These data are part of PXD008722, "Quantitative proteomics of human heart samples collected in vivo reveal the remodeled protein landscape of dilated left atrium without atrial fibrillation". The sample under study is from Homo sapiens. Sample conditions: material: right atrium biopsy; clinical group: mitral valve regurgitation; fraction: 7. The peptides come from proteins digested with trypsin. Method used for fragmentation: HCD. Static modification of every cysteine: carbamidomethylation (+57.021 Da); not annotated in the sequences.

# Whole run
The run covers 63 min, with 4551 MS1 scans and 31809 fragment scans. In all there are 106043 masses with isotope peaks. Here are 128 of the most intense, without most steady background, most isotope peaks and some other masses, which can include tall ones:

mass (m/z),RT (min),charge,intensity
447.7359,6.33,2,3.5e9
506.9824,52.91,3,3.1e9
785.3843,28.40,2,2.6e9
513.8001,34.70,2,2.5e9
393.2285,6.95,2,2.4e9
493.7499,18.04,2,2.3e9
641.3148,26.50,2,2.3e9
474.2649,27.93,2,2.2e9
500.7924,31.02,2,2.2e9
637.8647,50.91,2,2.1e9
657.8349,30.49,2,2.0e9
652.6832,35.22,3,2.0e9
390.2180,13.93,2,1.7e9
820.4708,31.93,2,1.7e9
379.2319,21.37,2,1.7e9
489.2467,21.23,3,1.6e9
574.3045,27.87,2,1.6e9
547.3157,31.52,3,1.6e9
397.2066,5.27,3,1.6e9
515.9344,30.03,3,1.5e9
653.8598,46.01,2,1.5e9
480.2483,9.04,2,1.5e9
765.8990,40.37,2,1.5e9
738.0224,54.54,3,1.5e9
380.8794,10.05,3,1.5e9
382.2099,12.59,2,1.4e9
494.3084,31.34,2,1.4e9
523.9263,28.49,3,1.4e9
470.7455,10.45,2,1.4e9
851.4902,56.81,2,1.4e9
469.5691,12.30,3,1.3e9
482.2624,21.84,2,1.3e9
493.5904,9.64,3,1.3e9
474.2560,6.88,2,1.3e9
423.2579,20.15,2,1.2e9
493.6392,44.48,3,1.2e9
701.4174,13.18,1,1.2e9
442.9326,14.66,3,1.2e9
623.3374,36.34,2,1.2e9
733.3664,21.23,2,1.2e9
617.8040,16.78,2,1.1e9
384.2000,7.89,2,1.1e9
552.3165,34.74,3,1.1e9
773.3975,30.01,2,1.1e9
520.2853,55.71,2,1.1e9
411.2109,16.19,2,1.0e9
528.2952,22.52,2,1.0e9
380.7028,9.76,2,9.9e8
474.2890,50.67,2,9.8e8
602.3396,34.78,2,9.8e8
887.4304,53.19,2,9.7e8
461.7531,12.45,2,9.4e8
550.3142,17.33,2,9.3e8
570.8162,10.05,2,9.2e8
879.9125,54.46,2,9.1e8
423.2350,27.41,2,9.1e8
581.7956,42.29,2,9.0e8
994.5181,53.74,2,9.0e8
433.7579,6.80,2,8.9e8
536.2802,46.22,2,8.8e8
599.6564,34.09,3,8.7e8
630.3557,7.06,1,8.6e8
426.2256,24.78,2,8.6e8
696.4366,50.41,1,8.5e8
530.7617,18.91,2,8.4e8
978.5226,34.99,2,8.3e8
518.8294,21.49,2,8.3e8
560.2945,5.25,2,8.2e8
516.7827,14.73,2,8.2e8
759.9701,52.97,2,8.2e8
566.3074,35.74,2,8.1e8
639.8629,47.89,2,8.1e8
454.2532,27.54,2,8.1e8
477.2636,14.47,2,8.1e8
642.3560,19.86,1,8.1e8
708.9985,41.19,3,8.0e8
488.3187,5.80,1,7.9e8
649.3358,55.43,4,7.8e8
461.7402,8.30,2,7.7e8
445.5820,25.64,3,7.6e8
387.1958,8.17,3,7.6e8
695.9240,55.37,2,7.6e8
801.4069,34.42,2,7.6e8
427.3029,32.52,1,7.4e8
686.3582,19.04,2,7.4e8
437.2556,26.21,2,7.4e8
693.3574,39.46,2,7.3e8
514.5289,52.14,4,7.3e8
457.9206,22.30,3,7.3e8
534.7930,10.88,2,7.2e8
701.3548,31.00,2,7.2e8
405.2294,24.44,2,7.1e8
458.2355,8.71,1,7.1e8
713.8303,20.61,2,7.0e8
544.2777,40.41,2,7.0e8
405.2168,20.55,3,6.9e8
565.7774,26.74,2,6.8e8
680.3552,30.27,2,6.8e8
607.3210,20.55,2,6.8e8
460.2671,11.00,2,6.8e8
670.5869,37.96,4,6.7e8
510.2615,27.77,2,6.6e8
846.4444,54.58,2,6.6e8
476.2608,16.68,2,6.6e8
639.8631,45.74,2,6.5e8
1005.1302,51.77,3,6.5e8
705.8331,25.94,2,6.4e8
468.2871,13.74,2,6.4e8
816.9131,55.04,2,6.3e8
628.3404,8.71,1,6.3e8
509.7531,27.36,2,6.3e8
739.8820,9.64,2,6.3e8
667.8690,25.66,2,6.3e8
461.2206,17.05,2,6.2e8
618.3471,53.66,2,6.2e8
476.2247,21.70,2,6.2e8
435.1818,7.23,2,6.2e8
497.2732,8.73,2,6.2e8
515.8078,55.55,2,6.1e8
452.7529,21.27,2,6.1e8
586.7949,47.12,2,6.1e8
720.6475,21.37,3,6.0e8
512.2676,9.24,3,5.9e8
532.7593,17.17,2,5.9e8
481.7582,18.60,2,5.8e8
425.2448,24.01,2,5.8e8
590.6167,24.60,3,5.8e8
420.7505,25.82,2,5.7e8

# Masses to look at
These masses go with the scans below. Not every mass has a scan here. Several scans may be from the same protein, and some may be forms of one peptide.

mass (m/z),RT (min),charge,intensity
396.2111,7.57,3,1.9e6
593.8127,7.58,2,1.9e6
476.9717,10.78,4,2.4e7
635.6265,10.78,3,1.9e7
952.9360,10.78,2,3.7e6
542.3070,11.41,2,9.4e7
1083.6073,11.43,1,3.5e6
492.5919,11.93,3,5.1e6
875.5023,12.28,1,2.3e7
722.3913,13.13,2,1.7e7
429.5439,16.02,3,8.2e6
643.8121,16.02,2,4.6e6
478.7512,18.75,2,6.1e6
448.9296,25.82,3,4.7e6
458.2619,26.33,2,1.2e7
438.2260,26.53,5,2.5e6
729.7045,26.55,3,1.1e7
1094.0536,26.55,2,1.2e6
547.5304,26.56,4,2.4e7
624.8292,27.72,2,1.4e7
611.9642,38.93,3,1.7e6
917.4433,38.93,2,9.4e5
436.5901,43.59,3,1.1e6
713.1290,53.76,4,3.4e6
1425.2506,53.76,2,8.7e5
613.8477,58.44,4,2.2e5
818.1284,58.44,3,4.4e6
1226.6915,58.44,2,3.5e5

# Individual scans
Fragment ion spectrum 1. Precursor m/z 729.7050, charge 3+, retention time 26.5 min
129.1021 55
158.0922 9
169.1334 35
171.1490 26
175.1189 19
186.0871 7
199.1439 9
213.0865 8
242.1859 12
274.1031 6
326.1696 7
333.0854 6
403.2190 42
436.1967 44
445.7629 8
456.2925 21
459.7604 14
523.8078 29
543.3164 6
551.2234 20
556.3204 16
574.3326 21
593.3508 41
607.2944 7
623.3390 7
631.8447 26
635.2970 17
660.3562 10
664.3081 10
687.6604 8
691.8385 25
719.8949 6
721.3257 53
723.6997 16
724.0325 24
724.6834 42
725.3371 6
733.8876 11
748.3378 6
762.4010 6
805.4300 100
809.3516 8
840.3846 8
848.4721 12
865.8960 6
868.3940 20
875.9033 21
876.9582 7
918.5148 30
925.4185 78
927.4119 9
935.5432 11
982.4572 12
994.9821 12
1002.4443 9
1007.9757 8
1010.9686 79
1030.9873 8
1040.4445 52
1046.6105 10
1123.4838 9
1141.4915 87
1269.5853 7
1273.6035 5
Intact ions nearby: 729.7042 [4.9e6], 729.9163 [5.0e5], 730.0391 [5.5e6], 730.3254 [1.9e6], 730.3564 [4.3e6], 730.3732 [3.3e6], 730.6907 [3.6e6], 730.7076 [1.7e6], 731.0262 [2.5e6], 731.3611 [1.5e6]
Peak annotations: y1+ = 175.1189; y3+ = 436.1967; y4+ = 551.2234; y5+ = 664.3081; y6+ = 721.3257; y7+ = 868.3940; y8+ = 925.4185; y9+ = 1040.4445; y10+ = 1141.4915; y11+ = 1269.5853; y11++ = 635.2970; y12++ = 691.8385; y17++ = 994.9821; b2+ = 199.1439; b4+ = 456.2925; b5+ = 593.3508; b7+ = 805.4300; b7++ = 403.2190; b8+ = 918.5148; b8++ = 459.7604; b9+ = 1046.6105; b9++ = 523.8078; b10++ = 574.3326; b11++ = 631.8447; b12++ = 660.3562; b13++ = 733.8876; b14++ = 762.4010; y1-NH3+ = 158.0922; y10-H2O+ = 1123.4838; a2+ = 171.1490; prec-H2O+++ = 723.6997; prec-NH3+++ = 724.0325; PD internal = 213.0865; LK internal = 242.1859; TDG internal = 274.1031; PDL internal = 326.1696
Putative peptide: VVTRHPDLKTDGFGIDTCR, probability 0.99
Protein: Calpain small subunit 1 (CAPNS1, P04632)

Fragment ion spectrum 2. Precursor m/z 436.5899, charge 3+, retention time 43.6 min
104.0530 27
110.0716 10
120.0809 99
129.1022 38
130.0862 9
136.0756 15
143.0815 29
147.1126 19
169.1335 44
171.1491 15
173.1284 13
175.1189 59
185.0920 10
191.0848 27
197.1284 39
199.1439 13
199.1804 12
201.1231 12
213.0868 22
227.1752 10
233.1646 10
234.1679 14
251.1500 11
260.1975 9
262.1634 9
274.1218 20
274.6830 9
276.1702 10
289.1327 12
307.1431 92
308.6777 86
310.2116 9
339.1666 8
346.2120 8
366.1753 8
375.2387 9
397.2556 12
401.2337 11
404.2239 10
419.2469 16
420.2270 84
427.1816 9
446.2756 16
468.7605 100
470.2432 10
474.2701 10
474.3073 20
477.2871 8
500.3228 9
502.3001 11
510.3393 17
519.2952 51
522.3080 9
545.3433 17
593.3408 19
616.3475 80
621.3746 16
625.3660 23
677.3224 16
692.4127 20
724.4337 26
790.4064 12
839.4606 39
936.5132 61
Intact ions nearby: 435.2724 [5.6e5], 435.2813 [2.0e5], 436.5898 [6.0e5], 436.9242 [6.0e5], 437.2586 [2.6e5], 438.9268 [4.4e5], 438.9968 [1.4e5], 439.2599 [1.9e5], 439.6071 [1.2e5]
Peak annotations: y1+ = 147.1126; y2+ = 307.1431; y3+ = 420.2270; y4+ = 519.2952; y5+ = 616.3475; y5++ = 308.6777; b2+ = 276.1702; b3+ = 375.2387; b4+ = 474.3073; b5+ = 621.3746; b6+ = 692.4127; y1-H2O+ = 129.1022; y1-NH3+ = 130.0862; y2-H2O+ = 289.1327; PVI internal = 310.2116; VVF internal = 346.2120; PVIC internal = 470.2432; imm. F = 120.0809
Putative peptide: FKVVFAPVICK, probability 0.99
Protein: Latent-transforming growth factor beta-binding protein 3 (LTBP3, Q9NS15)

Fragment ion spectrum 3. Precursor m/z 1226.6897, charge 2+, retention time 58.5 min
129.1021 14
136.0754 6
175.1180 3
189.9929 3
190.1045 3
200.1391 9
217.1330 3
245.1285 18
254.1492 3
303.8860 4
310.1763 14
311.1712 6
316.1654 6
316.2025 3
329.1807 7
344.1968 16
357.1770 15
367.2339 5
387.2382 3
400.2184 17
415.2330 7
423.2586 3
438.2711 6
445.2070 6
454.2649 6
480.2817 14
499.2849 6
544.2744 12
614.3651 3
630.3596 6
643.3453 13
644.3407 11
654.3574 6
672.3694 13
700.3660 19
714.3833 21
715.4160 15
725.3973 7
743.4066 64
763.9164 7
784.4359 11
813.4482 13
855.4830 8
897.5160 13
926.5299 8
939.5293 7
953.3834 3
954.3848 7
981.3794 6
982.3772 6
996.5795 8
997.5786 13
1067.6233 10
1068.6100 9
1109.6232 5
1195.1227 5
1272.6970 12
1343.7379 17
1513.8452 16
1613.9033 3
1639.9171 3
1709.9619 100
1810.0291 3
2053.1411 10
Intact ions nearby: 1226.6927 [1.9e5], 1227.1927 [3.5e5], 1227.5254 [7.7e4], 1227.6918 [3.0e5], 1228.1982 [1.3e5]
Peak annotations: y2+ = 310.1763; y3+ = 423.2586; y4+ = 480.2817; y5+ = 643.3453; y6+ = 714.3833; y7+ = 813.4482; y8+ = 926.5299; y9+ = 997.5786; y10+ = 1068.6100; y12+ = 1272.6970; y13+ = 1343.7379; y13++ = 672.3694; y15+ = 1513.8452; y17+ = 1709.9619; y17++ = 855.4830; y20+ = 2053.1411; b2+ = 200.1391; b3+ = 329.1807; b4+ = 400.2184; b6+ = 644.3407; b7+ = 743.4066; b9+ = 939.5293; b11+ = 1109.6232; b16++ = 763.9164; b17+ = 1639.9171; b19+ = 1810.0291; y1-H2O+ = 129.1021; b3-H2O+ = 311.1712; b7-H2O+ = 725.3973; a7+ = 715.4160; PF-CO internal = 217.1330; PF internal = 245.1285; PVG internal = 254.1492; APF internal = 316.1654; PFV internal = 344.1968; PVGI internal = 367.2339; APFV internal = 415.2330; PVGIA internal = 438.2711; EAPF internal = 445.2070; imm. Y = 136.0754
Putative peptide: AKEAPFVPVGIAGFAAIVAYGLYK, probability 0.99
Protein: HIG1 domain family member 1A, mitochondrial (HIGD1A, Q9Y241)

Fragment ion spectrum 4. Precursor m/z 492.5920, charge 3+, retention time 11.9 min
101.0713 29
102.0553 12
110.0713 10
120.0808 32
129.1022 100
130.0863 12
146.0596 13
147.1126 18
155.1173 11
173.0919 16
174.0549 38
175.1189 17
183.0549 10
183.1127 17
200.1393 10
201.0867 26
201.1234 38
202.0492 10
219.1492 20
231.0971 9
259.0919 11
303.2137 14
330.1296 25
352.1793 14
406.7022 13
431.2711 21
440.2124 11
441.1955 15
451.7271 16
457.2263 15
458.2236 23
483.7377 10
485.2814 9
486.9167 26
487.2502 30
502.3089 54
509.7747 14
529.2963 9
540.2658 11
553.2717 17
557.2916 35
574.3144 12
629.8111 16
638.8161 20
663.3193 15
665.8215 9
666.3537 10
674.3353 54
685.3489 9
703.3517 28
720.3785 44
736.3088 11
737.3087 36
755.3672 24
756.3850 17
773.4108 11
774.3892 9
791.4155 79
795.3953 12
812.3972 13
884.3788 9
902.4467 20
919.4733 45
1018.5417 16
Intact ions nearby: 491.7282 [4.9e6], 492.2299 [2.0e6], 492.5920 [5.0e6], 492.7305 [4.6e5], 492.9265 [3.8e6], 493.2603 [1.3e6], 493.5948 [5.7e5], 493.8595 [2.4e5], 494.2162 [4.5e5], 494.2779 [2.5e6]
Peak annotations: y1+ = 147.1126; y2+ = 303.2137; y3+ = 431.2711; y4+ = 502.3089; y5+ = 720.3785; y6+ = 791.4155; y7+ = 919.4733; y8+ = 1018.5417; y8++ = 509.7747; y10++ = 638.8161; y11++ = 674.3353; b2+ = 200.1393; b4+ = 458.2236; b5+ = 557.2916; b6+ = 685.3489; b7+ = 756.3850; y1-H2O+ = 129.1022; y1-NH3+ = 130.0863; y4-NH3+ = 485.2814; y5-NH3+ = 703.3517; y5-NH3++ = 352.1793; y6-NH3+ = 774.3892; y7-NH3+ = 902.4467; y7-NH3++ = 451.7271; y10-H2O++ = 629.8111; y11-NH3++ = 665.8215; b2-NH3+ = 183.1127; b4-H2O+ = 440.2124; b4-NH3+ = 441.1955; b5-NH3+ = 540.2658; a5+ = 529.2963; prec-NH3+++ = 486.9167; AE-CO internal = 173.0919; AE internal = 201.0867; EE-CO internal = 231.0971; EE internal = 259.0919; AEE internal = 330.1296; imm. Q = 101.0713; imm. E = 102.0553; prec-NH3+++ iso1 = 487.2502
Putative peptide: KAEEVQAW[Dioxidation]AQRK, probability 0.90
Protein: Small ribosomal subunit protein mS26 (MRPS26, Q9BYN8)

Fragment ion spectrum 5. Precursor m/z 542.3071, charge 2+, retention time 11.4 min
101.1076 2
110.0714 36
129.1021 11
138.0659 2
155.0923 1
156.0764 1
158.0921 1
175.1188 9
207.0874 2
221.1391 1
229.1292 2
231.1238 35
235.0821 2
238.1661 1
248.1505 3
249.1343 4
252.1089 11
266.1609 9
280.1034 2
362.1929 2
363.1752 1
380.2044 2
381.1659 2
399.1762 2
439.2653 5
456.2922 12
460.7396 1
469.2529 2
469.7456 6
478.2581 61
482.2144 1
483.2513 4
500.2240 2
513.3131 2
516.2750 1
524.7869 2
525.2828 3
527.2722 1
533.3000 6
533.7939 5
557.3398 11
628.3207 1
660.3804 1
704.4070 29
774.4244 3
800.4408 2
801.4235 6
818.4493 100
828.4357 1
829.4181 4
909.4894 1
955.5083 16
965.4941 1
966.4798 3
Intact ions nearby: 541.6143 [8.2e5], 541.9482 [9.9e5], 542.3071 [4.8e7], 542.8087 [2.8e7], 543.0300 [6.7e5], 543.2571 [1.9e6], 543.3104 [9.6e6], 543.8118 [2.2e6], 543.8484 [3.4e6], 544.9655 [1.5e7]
Peak annotations: y1+ = 175.1188; y4+ = 456.2922; y5+ = 557.3398; y6+ = 704.4070; y7+ = 818.4493; y8+ = 955.5083; y8++ = 478.2581; b2+ = 266.1609; b3+ = 380.2044; b4+ = 527.2722; b5+ = 628.3207; b8+ = 909.4894; y1-NH3+ = 158.0921; y2-NH3+ = 229.1292; y4-NH3+ = 439.2653; y7-H2O+ = 800.4408; y7-NH3+ = 801.4235; y8-H2O++ = 469.2529; y8-NH3++ = 469.7456; b2-H2O+ = 248.1505; b2-NH3+ = 249.1343; b3-H2O+ = 362.1929; b3-NH3+ = 363.1752; a1+ = 101.1076; a2+ = 238.1661; prec-H2O++ = 533.3000; prec-NH3++ = 533.7939; HN internal = 252.1089; HNF internal = 399.1762; HNFT internal = 500.2240; imm. H = 110.0714
Putative peptide: KHNFTPLAR, probability 0.99
Protein: 3-ketoacyl-CoA thiolase, mitochondrial (ACAA2, P42765)

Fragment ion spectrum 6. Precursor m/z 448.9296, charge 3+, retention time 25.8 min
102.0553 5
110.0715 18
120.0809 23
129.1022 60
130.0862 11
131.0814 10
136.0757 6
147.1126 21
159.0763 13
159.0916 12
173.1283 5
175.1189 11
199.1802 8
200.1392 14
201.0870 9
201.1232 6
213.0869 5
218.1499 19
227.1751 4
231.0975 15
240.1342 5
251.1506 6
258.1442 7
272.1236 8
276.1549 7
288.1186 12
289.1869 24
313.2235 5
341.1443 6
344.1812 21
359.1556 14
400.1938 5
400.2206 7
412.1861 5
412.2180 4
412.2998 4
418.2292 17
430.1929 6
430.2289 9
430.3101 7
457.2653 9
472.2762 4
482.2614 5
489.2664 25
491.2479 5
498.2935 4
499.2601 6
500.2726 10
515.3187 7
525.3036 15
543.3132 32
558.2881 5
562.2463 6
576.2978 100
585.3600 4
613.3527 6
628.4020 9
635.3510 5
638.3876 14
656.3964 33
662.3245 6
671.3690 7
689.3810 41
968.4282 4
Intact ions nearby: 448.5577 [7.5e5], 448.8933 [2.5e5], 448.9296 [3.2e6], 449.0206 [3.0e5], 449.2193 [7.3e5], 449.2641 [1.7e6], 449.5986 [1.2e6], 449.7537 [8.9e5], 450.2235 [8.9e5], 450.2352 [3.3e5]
Peak annotations: y1+ = 147.1126; y2+ = 218.1499; y3+ = 289.1869; y4+ = 418.2292; y5+ = 489.2664; y6+ = 576.2978; y7+ = 689.3810; b2+ = 200.1392; b4+ = 430.2289; b5+ = 543.3132; b6+ = 656.3964; y1-H2O+ = 129.1022; y1-NH3+ = 130.0862; y2-NH3+ = 201.1232; y4-H2O+ = 400.2206; y6-H2O+ = 558.2881; y7-H2O+ = 671.3690; b4-H2O+ = 412.2180; b5-H2O+ = 525.3036; b6-H2O+ = 638.3876; a5+ = 515.3187; a6+ = 628.4020; SA-CO internal = 131.0814; SA internal = 159.0763; LL-CO internal = 199.1802; AE internal = 201.0870; TE-H2O internal = 213.0869; LL internal = 227.1751; TE internal = 231.0975; AEA internal = 272.1236; SAE internal = 288.1186; TEL internal = 344.1812; SAEA internal = 359.1556; TELL internal = 457.2653; KTEL internal = 472.2762; imm. E = 102.0553
Putative peptide: AKTELLLSAEAAK, probability 0.99
Protein: Early endosome antigen 1 (EEA1, Q15075)

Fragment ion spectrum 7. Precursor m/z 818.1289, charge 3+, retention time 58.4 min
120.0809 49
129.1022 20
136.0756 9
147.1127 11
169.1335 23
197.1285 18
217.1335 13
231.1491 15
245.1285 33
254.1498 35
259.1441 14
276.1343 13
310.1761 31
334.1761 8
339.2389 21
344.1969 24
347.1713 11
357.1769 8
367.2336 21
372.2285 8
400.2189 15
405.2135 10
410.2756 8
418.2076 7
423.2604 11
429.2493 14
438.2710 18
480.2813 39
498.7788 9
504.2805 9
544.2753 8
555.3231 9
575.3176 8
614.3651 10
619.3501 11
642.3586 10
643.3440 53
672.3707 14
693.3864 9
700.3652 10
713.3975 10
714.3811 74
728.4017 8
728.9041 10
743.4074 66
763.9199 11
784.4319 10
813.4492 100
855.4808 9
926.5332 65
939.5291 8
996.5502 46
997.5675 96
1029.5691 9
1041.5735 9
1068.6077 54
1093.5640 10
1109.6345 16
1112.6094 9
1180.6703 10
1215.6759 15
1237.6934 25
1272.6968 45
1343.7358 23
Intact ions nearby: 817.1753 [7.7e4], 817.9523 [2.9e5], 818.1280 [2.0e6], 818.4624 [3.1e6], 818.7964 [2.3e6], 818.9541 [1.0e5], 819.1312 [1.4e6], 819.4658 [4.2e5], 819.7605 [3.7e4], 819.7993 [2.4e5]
Same neutral mass as scan 3, in a different charge state and at about the same time. The peaks in common include that scan's y7+, y8+, y9+, y10+, y12+, y13+, y13++ and y17++.
Peak annotations: y1+ = 147.1127; y2+ = 310.1761; y3+ = 423.2604; y4+ = 480.2813; y5+ = 643.3440; y6+ = 714.3811; y7+ = 813.4492; y8+ = 926.5332; y9+ = 997.5675; y10+ = 1068.6077; y11+ = 1215.6759; y12+ = 1272.6968; y13+ = 1343.7358; y13++ = 672.3707; y17++ = 855.4808; b4+ = 400.2189; b7+ = 743.4074; b9+ = 939.5291; b10+ = 996.5502; b10++ = 498.7788; b11+ = 1109.6345; b11++ = 555.3231; b12+ = 1180.6703; b13+ = 1237.6934; b13++ = 619.3501; b15++ = 728.4017; b16++ = 763.9199; y1-H2O+ = 129.1022; VP-CO internal = 169.1335; VP internal = 197.1285; PF-CO internal = 217.1335; PF internal = 245.1285; PVG internal = 254.1498; AGF internal = 276.1343; VAY internal = 334.1761; PFV internal = 344.1969; AGFA internal = 347.1713; PVGI internal = 367.2336; AYGL internal = 405.2135; PVGIA internal = 438.2710; imm. F = 120.0809; imm. Y = 136.0756; b15++ iso1 = 728.9041
Putative peptide: AKEAPFVPVGIAGFAAIVAYGLYK, probability 0.99
Protein: HIG1 domain family member 1A, mitochondrial (HIGD1A, Q9Y241)

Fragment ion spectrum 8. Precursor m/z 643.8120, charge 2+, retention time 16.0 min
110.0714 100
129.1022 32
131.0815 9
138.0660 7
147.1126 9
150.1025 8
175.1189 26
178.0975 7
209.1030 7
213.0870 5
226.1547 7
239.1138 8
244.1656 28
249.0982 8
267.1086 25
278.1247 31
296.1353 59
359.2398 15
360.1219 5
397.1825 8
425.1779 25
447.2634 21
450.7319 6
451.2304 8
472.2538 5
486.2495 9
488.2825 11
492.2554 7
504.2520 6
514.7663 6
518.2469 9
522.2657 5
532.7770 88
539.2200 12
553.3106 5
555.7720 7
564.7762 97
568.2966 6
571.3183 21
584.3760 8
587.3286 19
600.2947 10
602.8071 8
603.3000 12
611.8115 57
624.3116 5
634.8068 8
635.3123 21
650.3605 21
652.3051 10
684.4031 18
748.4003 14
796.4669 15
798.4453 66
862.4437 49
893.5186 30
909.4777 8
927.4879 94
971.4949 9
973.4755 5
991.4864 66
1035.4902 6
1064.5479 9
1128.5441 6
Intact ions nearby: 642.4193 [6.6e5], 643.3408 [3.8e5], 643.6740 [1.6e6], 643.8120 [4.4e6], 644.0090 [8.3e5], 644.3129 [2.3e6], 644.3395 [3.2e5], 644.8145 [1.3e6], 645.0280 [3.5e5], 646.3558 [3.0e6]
Peak annotations: y1+ = 175.1189; y3+ = 359.2398; y4+ = 488.2825; y5+ = 635.3123; y6+ = 748.4003; y7+ = 862.4437; y8+ = 991.4864; y9+ = 1128.5441; y9++ = 564.7762; y10++ = 600.2947; b3+ = 296.1353; b4+ = 425.1779; b5+ = 539.2200; b6+ = 652.3051; y5-CH4SO+ = 571.3183; y6-CH4SO+ = 684.4031; y7-CH4SO+ = 798.4453; y8-CH4SO+ = 927.4879; y8-H2O+ = 973.4755; y9-CH4SO+ = 1064.5479; y9-CH4SO++ = 532.7770; y9-H2O++ = 555.7720; y10-CH4SO++ = 568.2966; b3-H2O+ = 278.1247; a2+ = 131.0815; a4+ = 397.1825; a6+ = 624.3116; prec-CH4SO++ = 611.8115; prec-H2O++ = 634.8068; AH internal = 209.1030; HE-CO internal = 239.1138; HE-H2O internal = 249.0982; HE internal = 267.1086; imm. H = 110.0714
Putative peptide: SAHENLM[Oxidation]EAIR, probability 0.99
Protein: Leiomodin-2 (LMOD2, Q6P5Q4)

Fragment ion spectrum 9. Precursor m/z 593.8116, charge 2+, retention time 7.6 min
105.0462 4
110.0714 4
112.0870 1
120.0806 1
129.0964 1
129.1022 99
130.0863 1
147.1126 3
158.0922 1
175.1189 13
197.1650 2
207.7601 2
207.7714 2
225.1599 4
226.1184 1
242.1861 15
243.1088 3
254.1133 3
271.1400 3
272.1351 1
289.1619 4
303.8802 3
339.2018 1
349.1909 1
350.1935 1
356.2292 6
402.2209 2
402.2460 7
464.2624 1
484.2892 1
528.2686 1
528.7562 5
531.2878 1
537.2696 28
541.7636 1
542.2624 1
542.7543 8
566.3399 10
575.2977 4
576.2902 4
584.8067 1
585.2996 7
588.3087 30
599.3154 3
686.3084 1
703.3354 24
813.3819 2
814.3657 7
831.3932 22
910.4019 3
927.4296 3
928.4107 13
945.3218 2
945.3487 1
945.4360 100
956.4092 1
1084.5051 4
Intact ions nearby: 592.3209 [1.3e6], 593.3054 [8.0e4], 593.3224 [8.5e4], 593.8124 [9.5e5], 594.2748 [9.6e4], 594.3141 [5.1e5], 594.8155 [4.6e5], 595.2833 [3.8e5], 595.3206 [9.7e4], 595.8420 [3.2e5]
Peak annotations: y1+ = 175.1189; y2+ = 289.1619; y3+ = 402.2460; y4+ = 531.2878; y5+ = 588.3087; y6+ = 703.3354; y7+ = 831.3932; y8+ = 945.4360; y9++ = 537.2696; b2+ = 242.1861; b3+ = 356.2292; b4+ = 484.2892; b5+ = 599.3154; y1-NH3+ = 158.0922; y2-NH3+ = 272.1351; y6-NH3+ = 686.3084; y7-H2O+ = 813.3819; y7-NH3+ = 814.3657; y8-H2O+ = 927.4296; y8-NH3+ = 928.4107; y9-H2O++ = 528.2686; y9-NH3++ = 528.7562; b2-NH3+ = 225.1599; b3-NH3+ = 339.2018; prec-H2O++ = 584.8067; prec-NH3++ = 585.2996; NQ internal = 243.1088; imm. R-NH3 = 112.0870
Putative peptide: LKNQDGEINR, probability 0.99
Protein: RING finger protein 214 (RNF214, Q8ND24)

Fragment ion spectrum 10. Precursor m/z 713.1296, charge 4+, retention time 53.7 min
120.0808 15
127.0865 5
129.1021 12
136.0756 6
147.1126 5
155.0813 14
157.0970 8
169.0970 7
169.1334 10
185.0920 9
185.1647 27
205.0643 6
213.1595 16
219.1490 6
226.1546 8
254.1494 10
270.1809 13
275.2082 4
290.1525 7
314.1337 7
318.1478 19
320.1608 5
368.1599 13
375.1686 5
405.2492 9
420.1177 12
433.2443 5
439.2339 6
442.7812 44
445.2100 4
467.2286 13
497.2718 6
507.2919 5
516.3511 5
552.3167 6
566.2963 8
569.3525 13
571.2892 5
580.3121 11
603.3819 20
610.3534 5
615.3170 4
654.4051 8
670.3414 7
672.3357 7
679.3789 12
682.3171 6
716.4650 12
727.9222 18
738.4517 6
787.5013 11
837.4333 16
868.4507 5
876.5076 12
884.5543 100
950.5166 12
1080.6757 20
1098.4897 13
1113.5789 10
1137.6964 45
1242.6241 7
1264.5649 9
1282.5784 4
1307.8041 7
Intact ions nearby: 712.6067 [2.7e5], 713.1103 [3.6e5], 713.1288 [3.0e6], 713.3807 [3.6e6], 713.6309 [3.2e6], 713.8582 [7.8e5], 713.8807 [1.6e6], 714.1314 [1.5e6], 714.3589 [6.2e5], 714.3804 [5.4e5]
Peak annotations: y1+ = 147.1126; y2+ = 275.2082; y5+ = 516.3511; y6+ = 603.3819; y7+ = 716.4650; y8+ = 787.5013; y9+ = 884.5543; y9++ = 442.7812; y11+ = 1080.6757; y12+ = 1137.6964; y12++ = 569.3525; y14+ = 1307.8041; y14++ = 654.4051; y15++ = 727.9222; y18++ = 876.5076; b2+ = 213.1595; b3+ = 270.1809; b4+ = 433.2443; b5+ = 580.3121; b6+ = 679.3789; b10+ = 1098.4897; b12+ = 1282.5784; y1-H2O+ = 129.1021; b12-H2O+ = 1264.5649; a2+ = 185.1647; a4+ = 405.2492; a5+ = 552.3167; GP-CO internal = 127.0865; GP internal = 155.0813; VG internal = 157.0970; PA internal = 169.0970; PS internal = 185.0920; M[Oxidation]G internal = 205.0643; GPV internal = 254.1494; IM[Oxidation]G internal = 318.1478; VGY internal = 320.1608; GYF internal = 368.1599; M[Oxidation]GIG internal = 375.1686; SGCD internal = 420.1177; PSIM[Oxidation] internal = 445.2100; VGYF internal = 467.2286; PAISGA internal = 497.2718; PSIM[Oxidation]GI internal = 615.3170; imm. F = 120.0808; imm. Y = 136.0756
Putative peptide: IVGYFVSGCDPSIM[Oxidation]GIGPVPAISGALKK, probability 0.99
Protein: 3-ketoacyl-CoA thiolase, mitochondrial (ACAA2, P42765)

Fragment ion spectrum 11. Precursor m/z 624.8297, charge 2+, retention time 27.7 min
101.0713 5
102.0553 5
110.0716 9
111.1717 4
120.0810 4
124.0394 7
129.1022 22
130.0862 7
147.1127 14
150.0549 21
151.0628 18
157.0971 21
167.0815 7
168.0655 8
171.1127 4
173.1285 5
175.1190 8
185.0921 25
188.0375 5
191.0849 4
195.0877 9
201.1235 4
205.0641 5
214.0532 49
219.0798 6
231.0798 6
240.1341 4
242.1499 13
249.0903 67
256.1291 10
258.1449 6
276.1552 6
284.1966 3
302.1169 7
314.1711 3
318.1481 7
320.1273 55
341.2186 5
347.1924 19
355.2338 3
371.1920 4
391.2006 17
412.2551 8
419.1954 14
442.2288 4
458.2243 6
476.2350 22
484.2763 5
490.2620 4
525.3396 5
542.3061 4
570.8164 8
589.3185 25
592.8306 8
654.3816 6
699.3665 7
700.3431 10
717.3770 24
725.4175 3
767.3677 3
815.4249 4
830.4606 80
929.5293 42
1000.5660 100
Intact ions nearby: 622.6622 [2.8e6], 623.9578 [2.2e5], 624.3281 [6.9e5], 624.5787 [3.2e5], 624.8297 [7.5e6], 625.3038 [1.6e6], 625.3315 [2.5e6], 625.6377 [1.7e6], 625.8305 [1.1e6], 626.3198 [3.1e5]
Peak annotations: y1+ = 147.1127; y2+ = 276.1552; y3+ = 347.1924; y4+ = 476.2350; y5+ = 589.3185; y6+ = 717.3770; y7+ = 830.4606; y8+ = 929.5293; y9+ = 1000.5660; b2+ = 249.0903; b3+ = 320.1273; b4+ = 419.1954; y1-H2O+ = 129.1022; y1-NH3+ = 130.0862; y2-H2O+ = 258.1449; y4-H2O+ = 458.2243; y6-H2O+ = 699.3665; b2-CH4SO+ = 185.0921; b2-H2O+ = 231.0798; b3-CH4SO+ = 256.1291; b3-H2O+ = 302.1169; a4+ = 391.2006; prec-CH4SO++ = 592.8306; AV internal = 171.1127; M[Oxidation]A-CO internal = 191.0849; M[Oxidation]A internal = 219.0798; LQ internal = 242.1499; AVL internal = 284.1966; IEA internal = 314.1711; M[Oxidation]AV internal = 318.1481; VLQ internal = 341.2186; LQI internal = 355.2338; QIE internal = 371.1920; AVLQ internal = 412.2551; QIEA internal = 442.2288; LQIE internal = 484.2763; imm. Q = 101.0713; imm. E = 102.0553
Putative peptide: TM[Oxidation]AVLQIEAEK, probability 0.99
Protein: NADH dehydrogenase [ubiquinone] 1 beta subcomplex subunit 5, mitochondrial (NDUFB5, O43674)

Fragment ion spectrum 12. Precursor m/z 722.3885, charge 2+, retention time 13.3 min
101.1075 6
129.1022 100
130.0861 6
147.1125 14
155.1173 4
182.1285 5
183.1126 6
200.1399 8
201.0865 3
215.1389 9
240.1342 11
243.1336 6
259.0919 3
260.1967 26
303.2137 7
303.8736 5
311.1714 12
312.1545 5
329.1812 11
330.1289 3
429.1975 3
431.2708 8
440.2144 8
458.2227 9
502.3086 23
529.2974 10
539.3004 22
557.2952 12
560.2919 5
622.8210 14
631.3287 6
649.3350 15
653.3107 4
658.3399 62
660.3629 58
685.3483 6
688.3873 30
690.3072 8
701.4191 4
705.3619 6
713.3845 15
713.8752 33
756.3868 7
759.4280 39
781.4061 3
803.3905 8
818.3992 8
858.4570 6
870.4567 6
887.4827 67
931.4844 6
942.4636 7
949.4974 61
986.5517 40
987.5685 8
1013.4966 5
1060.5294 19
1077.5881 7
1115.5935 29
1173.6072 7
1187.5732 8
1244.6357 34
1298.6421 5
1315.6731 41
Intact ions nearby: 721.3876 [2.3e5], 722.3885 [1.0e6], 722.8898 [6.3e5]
Against scan 4, the neutral mass is about 31.99 Da lighter. Recurring here: that scan's b4+, b5+, b6+, b7+, y1+, y2+, y3+ and y4+. Shifted by that mass, divided by the ion's charge: that scan's y5+ to 688.3873, y6+ to 759.4280, y7+ to 887.4827, y8+ to 986.5517, y10++ to 622.8210.
Peak annotations: y1+ = 147.1125; y2+ = 303.2137; y3+ = 431.2708; y4+ = 502.3086; y5+ = 688.3873; y6+ = 759.4280; y7+ = 887.4827; y8+ = 986.5517; y9+ = 1115.5935; y10+ = 1244.6357; y10++ = 622.8210; y11+ = 1315.6731; y11++ = 658.3399; b2+ = 200.1399; b3+ = 329.1812; b4+ = 458.2227; b5+ = 557.2952; b6+ = 685.3483; b7+ = 756.3868; b8+ = 942.4636; b9+ = 1013.4966; b11++ = 649.3350; y1-H2O+ = 129.1022; y1-NH3+ = 130.0861; y7-NH3+ = 870.4567; y11-NH3+ = 1298.6421; b2-H2O+ = 182.1285; b2-NH3+ = 183.1126; b3-H2O+ = 311.1714; b3-NH3+ = 312.1545; b4-H2O+ = 440.2144; a1+ = 101.1075; a5+ = 529.2974; prec-H2O++ = 713.3845; prec-NH3++ = 713.8752; AE internal = 201.0865; EE internal = 259.0919; AEE internal = 330.1289; AEEV internal = 429.1975
Putative peptide: KAEEVQAWAQRK, probability 0.99
Protein: Small ribosomal subunit protein mS26 (MRPS26, Q9BYN8)

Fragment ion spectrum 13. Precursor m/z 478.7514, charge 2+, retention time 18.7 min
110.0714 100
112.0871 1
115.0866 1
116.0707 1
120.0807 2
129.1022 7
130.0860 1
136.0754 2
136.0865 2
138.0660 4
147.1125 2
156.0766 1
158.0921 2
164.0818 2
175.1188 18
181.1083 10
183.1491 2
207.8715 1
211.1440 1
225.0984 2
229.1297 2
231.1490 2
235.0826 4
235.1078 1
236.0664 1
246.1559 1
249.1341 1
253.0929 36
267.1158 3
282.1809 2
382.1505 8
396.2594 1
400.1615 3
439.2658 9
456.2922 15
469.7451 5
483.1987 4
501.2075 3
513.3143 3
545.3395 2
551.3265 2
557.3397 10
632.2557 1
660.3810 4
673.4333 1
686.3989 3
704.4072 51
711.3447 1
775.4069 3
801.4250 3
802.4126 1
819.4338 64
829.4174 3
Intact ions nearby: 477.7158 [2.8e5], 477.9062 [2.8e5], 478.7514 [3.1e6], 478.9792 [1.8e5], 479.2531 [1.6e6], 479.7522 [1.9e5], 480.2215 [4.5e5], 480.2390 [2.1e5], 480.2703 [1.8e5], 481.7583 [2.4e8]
Compared with scan 5, the neutral mass is about 127.11 Da lighter. The peaks in common include scan 5's y1+, y4+, y5+ and y6+. Shifted by that mass: that scan's b3+ to 253.0929 (b2+ here), b4+ to 400.1615 (b3+ here), b5+ to 501.2075 (b4+ here).
Peak annotations: y1+ = 175.1188; y2+ = 246.1559; y4+ = 456.2922; y5+ = 557.3397; y6+ = 704.4072; y7+ = 819.4338; b2+ = 253.0929; b3+ = 400.1615; b4+ = 501.2075; b6+ = 711.3447; y1-NH3+ = 158.0921; y2-NH3+ = 229.1297; y4-NH3+ = 439.2658; y6-H2O+ = 686.3989; y7-H2O+ = 801.4250; y7-NH3+ = 802.4126; b2-H2O+ = 235.0826; b2-NH3+ = 236.0664; b3-H2O+ = 382.1505; b4-H2O+ = 483.1987; a2+ = 225.0984; prec-H2O++ = 469.7451; PL-CO internal = 183.1491; PL internal = 211.1440; PLA internal = 282.1809; imm. H = 110.0714; imm. R-NH3 = 112.0871; imm. F = 120.0807
Putative peptide: HN[Deamidated]FTPLAR, probability 0.99
Protein: 3-ketoacyl-CoA thiolase, mitochondrial (ACAA2, P42765)

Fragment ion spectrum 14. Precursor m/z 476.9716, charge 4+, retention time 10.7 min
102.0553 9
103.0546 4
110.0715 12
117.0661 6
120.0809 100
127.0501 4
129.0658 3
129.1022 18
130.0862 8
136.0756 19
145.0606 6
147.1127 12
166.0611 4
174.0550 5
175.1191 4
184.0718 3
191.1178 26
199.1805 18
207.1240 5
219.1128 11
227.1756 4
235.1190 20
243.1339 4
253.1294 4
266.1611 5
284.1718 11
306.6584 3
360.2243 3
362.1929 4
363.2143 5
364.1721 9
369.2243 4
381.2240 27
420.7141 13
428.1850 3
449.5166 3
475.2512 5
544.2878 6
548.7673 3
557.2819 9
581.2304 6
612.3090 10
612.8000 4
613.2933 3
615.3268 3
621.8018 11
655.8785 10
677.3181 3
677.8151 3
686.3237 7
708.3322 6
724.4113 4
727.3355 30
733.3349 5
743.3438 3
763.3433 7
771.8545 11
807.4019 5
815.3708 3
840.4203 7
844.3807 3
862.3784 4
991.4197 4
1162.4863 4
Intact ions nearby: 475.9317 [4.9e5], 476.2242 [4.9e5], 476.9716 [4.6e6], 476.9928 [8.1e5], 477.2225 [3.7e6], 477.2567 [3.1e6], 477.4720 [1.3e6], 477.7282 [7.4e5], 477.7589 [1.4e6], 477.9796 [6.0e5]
Peak annotations: y1+ = 147.1127; y2+ = 284.1718; y3+ = 381.2240; y3++ = 191.1178; y4+ = 544.2878; y5+ = 615.3268; y9++ = 557.2819; y10++ = 621.8018; y11++ = 686.3237; y12++ = 743.3438; y13++ = 771.8545; y14++ = 815.3708; b2+ = 219.1128; y1-H2O+ = 129.1022; y1-NH3+ = 130.0862; y2-H2O+ = 266.1611; y3-H2O+ = 363.2143; y9-NH3++ = 548.7673; y10-H2O++ = 612.8000; y10-NH3++ = 613.2933; y11-H2O++ = 677.3181; y11-NH3++ = 677.8151; y13-NH3++ = 763.3433; GS-CO internal = 117.0661; GS-H2O internal = 127.0501; AG internal = 129.0658; GS internal = 145.0606; PH-CO internal = 207.1240; PH internal = 235.1190; imm. E = 102.0553; imm. H = 110.0715; imm. F = 120.0809; imm. Y = 136.0756
Putative peptide: FAGSGNEENRNNAYPHK, probability 0.99
Protein: NHL repeat-containing protein 2 (NHLRC2, Q8NBF2)

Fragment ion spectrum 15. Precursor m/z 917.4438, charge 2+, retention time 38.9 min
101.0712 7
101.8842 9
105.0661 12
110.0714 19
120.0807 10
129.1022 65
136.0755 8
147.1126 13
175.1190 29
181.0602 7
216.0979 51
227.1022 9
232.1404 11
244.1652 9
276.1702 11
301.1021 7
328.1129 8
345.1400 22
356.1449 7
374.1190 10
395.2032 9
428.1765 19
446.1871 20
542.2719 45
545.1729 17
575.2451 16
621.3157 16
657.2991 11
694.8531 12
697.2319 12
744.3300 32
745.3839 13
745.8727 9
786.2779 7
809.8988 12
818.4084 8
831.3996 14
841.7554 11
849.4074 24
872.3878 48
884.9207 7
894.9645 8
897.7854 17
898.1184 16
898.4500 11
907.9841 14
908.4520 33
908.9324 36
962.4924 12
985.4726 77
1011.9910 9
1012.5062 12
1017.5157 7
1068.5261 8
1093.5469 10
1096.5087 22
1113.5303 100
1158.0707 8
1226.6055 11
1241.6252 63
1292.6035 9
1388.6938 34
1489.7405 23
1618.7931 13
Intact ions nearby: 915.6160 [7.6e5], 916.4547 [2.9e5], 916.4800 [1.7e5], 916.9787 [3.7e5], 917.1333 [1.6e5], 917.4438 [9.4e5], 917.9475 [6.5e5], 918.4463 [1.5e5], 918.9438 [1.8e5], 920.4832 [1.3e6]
Peak annotations: y1+ = 175.1190; y2+ = 232.1404; y3+ = 395.2032; y4+ = 542.2719; y5+ = 657.2991; y6+ = 744.3300; y7+ = 872.3878; y8+ = 985.4726; y9+ = 1113.5303; y10+ = 1241.6252; y10++ = 621.3157; y11+ = 1388.6938; y11++ = 694.8531; y12+ = 1489.7405; y13+ = 1618.7931; y13++ = 809.8988; b2+ = 216.0979; b3+ = 345.1400; b4+ = 446.1871; b7+ = 849.4074; b8+ = 962.4924; b11+ = 1292.6035; y9-NH3+ = 1096.5087; b3-NH3+ = 328.1129; b4-H2O+ = 428.1765; b5-H2O+ = 575.2451; b7-H2O+ = 831.3996; prec-NH3++ = 908.9324; FK internal = 276.1702; imm. Q = 101.0712; imm. F = 120.0807; imm. Y = 136.0755
Putative peptide: SQETFKQLQSDFYGR, probability 0.99
Protein: Early endosome antigen 1 (EEA1, Q15075)

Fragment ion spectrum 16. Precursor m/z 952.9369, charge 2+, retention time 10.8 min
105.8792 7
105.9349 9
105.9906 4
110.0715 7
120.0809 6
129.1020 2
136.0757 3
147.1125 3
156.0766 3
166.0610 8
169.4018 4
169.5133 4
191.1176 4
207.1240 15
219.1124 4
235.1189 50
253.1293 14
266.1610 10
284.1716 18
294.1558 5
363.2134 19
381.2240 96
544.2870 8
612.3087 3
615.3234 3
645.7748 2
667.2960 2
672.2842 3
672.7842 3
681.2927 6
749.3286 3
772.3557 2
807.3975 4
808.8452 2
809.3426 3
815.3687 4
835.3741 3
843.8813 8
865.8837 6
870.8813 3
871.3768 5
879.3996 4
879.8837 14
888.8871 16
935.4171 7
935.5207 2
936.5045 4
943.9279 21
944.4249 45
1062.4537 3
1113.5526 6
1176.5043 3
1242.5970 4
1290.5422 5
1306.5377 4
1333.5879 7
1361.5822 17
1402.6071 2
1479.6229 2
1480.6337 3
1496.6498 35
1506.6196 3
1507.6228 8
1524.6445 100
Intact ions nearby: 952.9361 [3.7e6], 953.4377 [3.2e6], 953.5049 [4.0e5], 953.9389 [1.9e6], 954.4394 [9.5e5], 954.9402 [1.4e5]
The same neutral mass as scan 14, at another charge and at about the same time. The peaks in common include that scan's b2+, y1+, y2+, y3+, y4+, y5+ and y14++.
Peak annotations: y1+ = 147.1125; y2+ = 284.1716; y3+ = 381.2240; y4+ = 544.2870; y5+ = 615.3234; y9+ = 1113.5526; y10+ = 1242.5970; y14++ = 815.3687; y15++ = 843.8813; y16++ = 879.3996; b2+ = 219.1124; b10+ = 1062.4537; b11+ = 1176.5043; b12+ = 1290.5422; b12++ = 645.7748; b13+ = 1361.5822; b13++ = 681.2927; b14+ = 1524.6445; b16++ = 879.8837; y1-H2O+ = 129.1020; y2-H2O+ = 266.1610; y3-H2O+ = 363.2134; y15-NH3++ = 835.3741; b13-H2O++ = 672.2842; b13-NH3++ = 672.7842; b14-H2O+ = 1506.6196; b14-NH3+ = 1507.6228; b16-H2O++ = 870.8813; a2+ = 191.1176; a13+ = 1333.5879; a14+ = 1496.6498; prec-H2O++ = 943.9279; prec-NH3++ = 944.4249; PH-CO internal = 207.1240; PH internal = 235.1189; imm. H = 110.0715; imm. F = 120.0809; imm. Y = 136.0757; b16-H2O++ iso1 = 871.3768
Putative peptide: FAGSGNEENRNNAYPHK, probability 0.99
Protein: NHL repeat-containing protein 2 (NHLRC2, Q8NBF2)

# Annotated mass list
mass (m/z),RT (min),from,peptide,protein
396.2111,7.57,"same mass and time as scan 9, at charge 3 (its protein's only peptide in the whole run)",LKNQDGEINR,RNF214 (rests on one peptide)
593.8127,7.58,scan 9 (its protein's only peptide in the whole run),LKNQDGEINR,RNF214 (rests on one peptide)
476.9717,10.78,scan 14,FAGSGNEENRNNAYPHK,NHLRC2
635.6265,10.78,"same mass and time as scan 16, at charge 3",FAGSGNEENRNNAYPHK,NHLRC2
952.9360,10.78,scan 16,FAGSGNEENRNNAYPHK,NHLRC2
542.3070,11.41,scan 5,KHNFTPLAR,ACAA2
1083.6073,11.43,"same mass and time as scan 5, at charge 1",KHNFTPLAR,ACAA2
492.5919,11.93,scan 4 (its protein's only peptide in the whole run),KAEEVQAW[Dioxidation]AQRK,MRPS26 (rests on one peptide)
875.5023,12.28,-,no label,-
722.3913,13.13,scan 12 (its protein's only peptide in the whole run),KAEEVQAWAQRK,MRPS26 (rests on one peptide)
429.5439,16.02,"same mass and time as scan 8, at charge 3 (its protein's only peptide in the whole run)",SAHENLM[Oxidation]EAIR,LMOD2 (rests on one peptide)
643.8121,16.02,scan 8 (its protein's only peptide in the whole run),SAHENLM[Oxidation]EAIR,LMOD2 (rests on one peptide)
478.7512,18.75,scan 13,HN[Deamidated]FTPLAR,ACAA2
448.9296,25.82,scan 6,AKTELLLSAEAAK,EEA1
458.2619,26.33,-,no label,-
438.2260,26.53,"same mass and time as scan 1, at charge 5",VVTRHPDLKTDGFGIDTCR,CAPNS1
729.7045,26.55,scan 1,VVTRHPDLKTDGFGIDTCR,CAPNS1
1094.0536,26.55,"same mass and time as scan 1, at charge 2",VVTRHPDLKTDGFGIDTCR,CAPNS1
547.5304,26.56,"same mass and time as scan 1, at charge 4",VVTRHPDLKTDGFGIDTCR,CAPNS1
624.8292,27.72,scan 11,TM[Oxidation]AVLQIEAEK,NDUFB5
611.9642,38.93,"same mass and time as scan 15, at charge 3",SQETFKQLQSDFYGR,EEA1
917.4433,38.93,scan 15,SQETFKQLQSDFYGR,EEA1
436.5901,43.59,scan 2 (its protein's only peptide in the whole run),FKVVFAPVICK,LTBP3 (rests on one peptide)
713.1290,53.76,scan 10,IVGYFVSGCDPSIM[Oxidation]GIGPVPAISGALKK,ACAA2
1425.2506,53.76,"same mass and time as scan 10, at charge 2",IVGYFVSGCDPSIM[Oxidation]GIGPVPAISGALKK,ACAA2
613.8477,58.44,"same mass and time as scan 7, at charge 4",AKEAPFVPVGIAGFAAIVAYGLYK,HIGD1A
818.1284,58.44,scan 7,AKEAPFVPVGIAGFAAIVAYGLYK,HIGD1A
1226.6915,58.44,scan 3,AKEAPFVPVGIAGFAAIVAYGLYK,HIGD1A

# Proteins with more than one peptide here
- Scans 5, 10 and 13: 3 peptides of 3-ketoacyl-CoA thiolase, mitochondrial (ACAA2, P42765). These scans cover residues 270-306 of its 397 residues.
- Scans 6 and 15: 2 peptides of Early endosome antigen 1 (EEA1, Q15075). These scans cover residues 646-658 and 1024-1038 of its 1411 residues.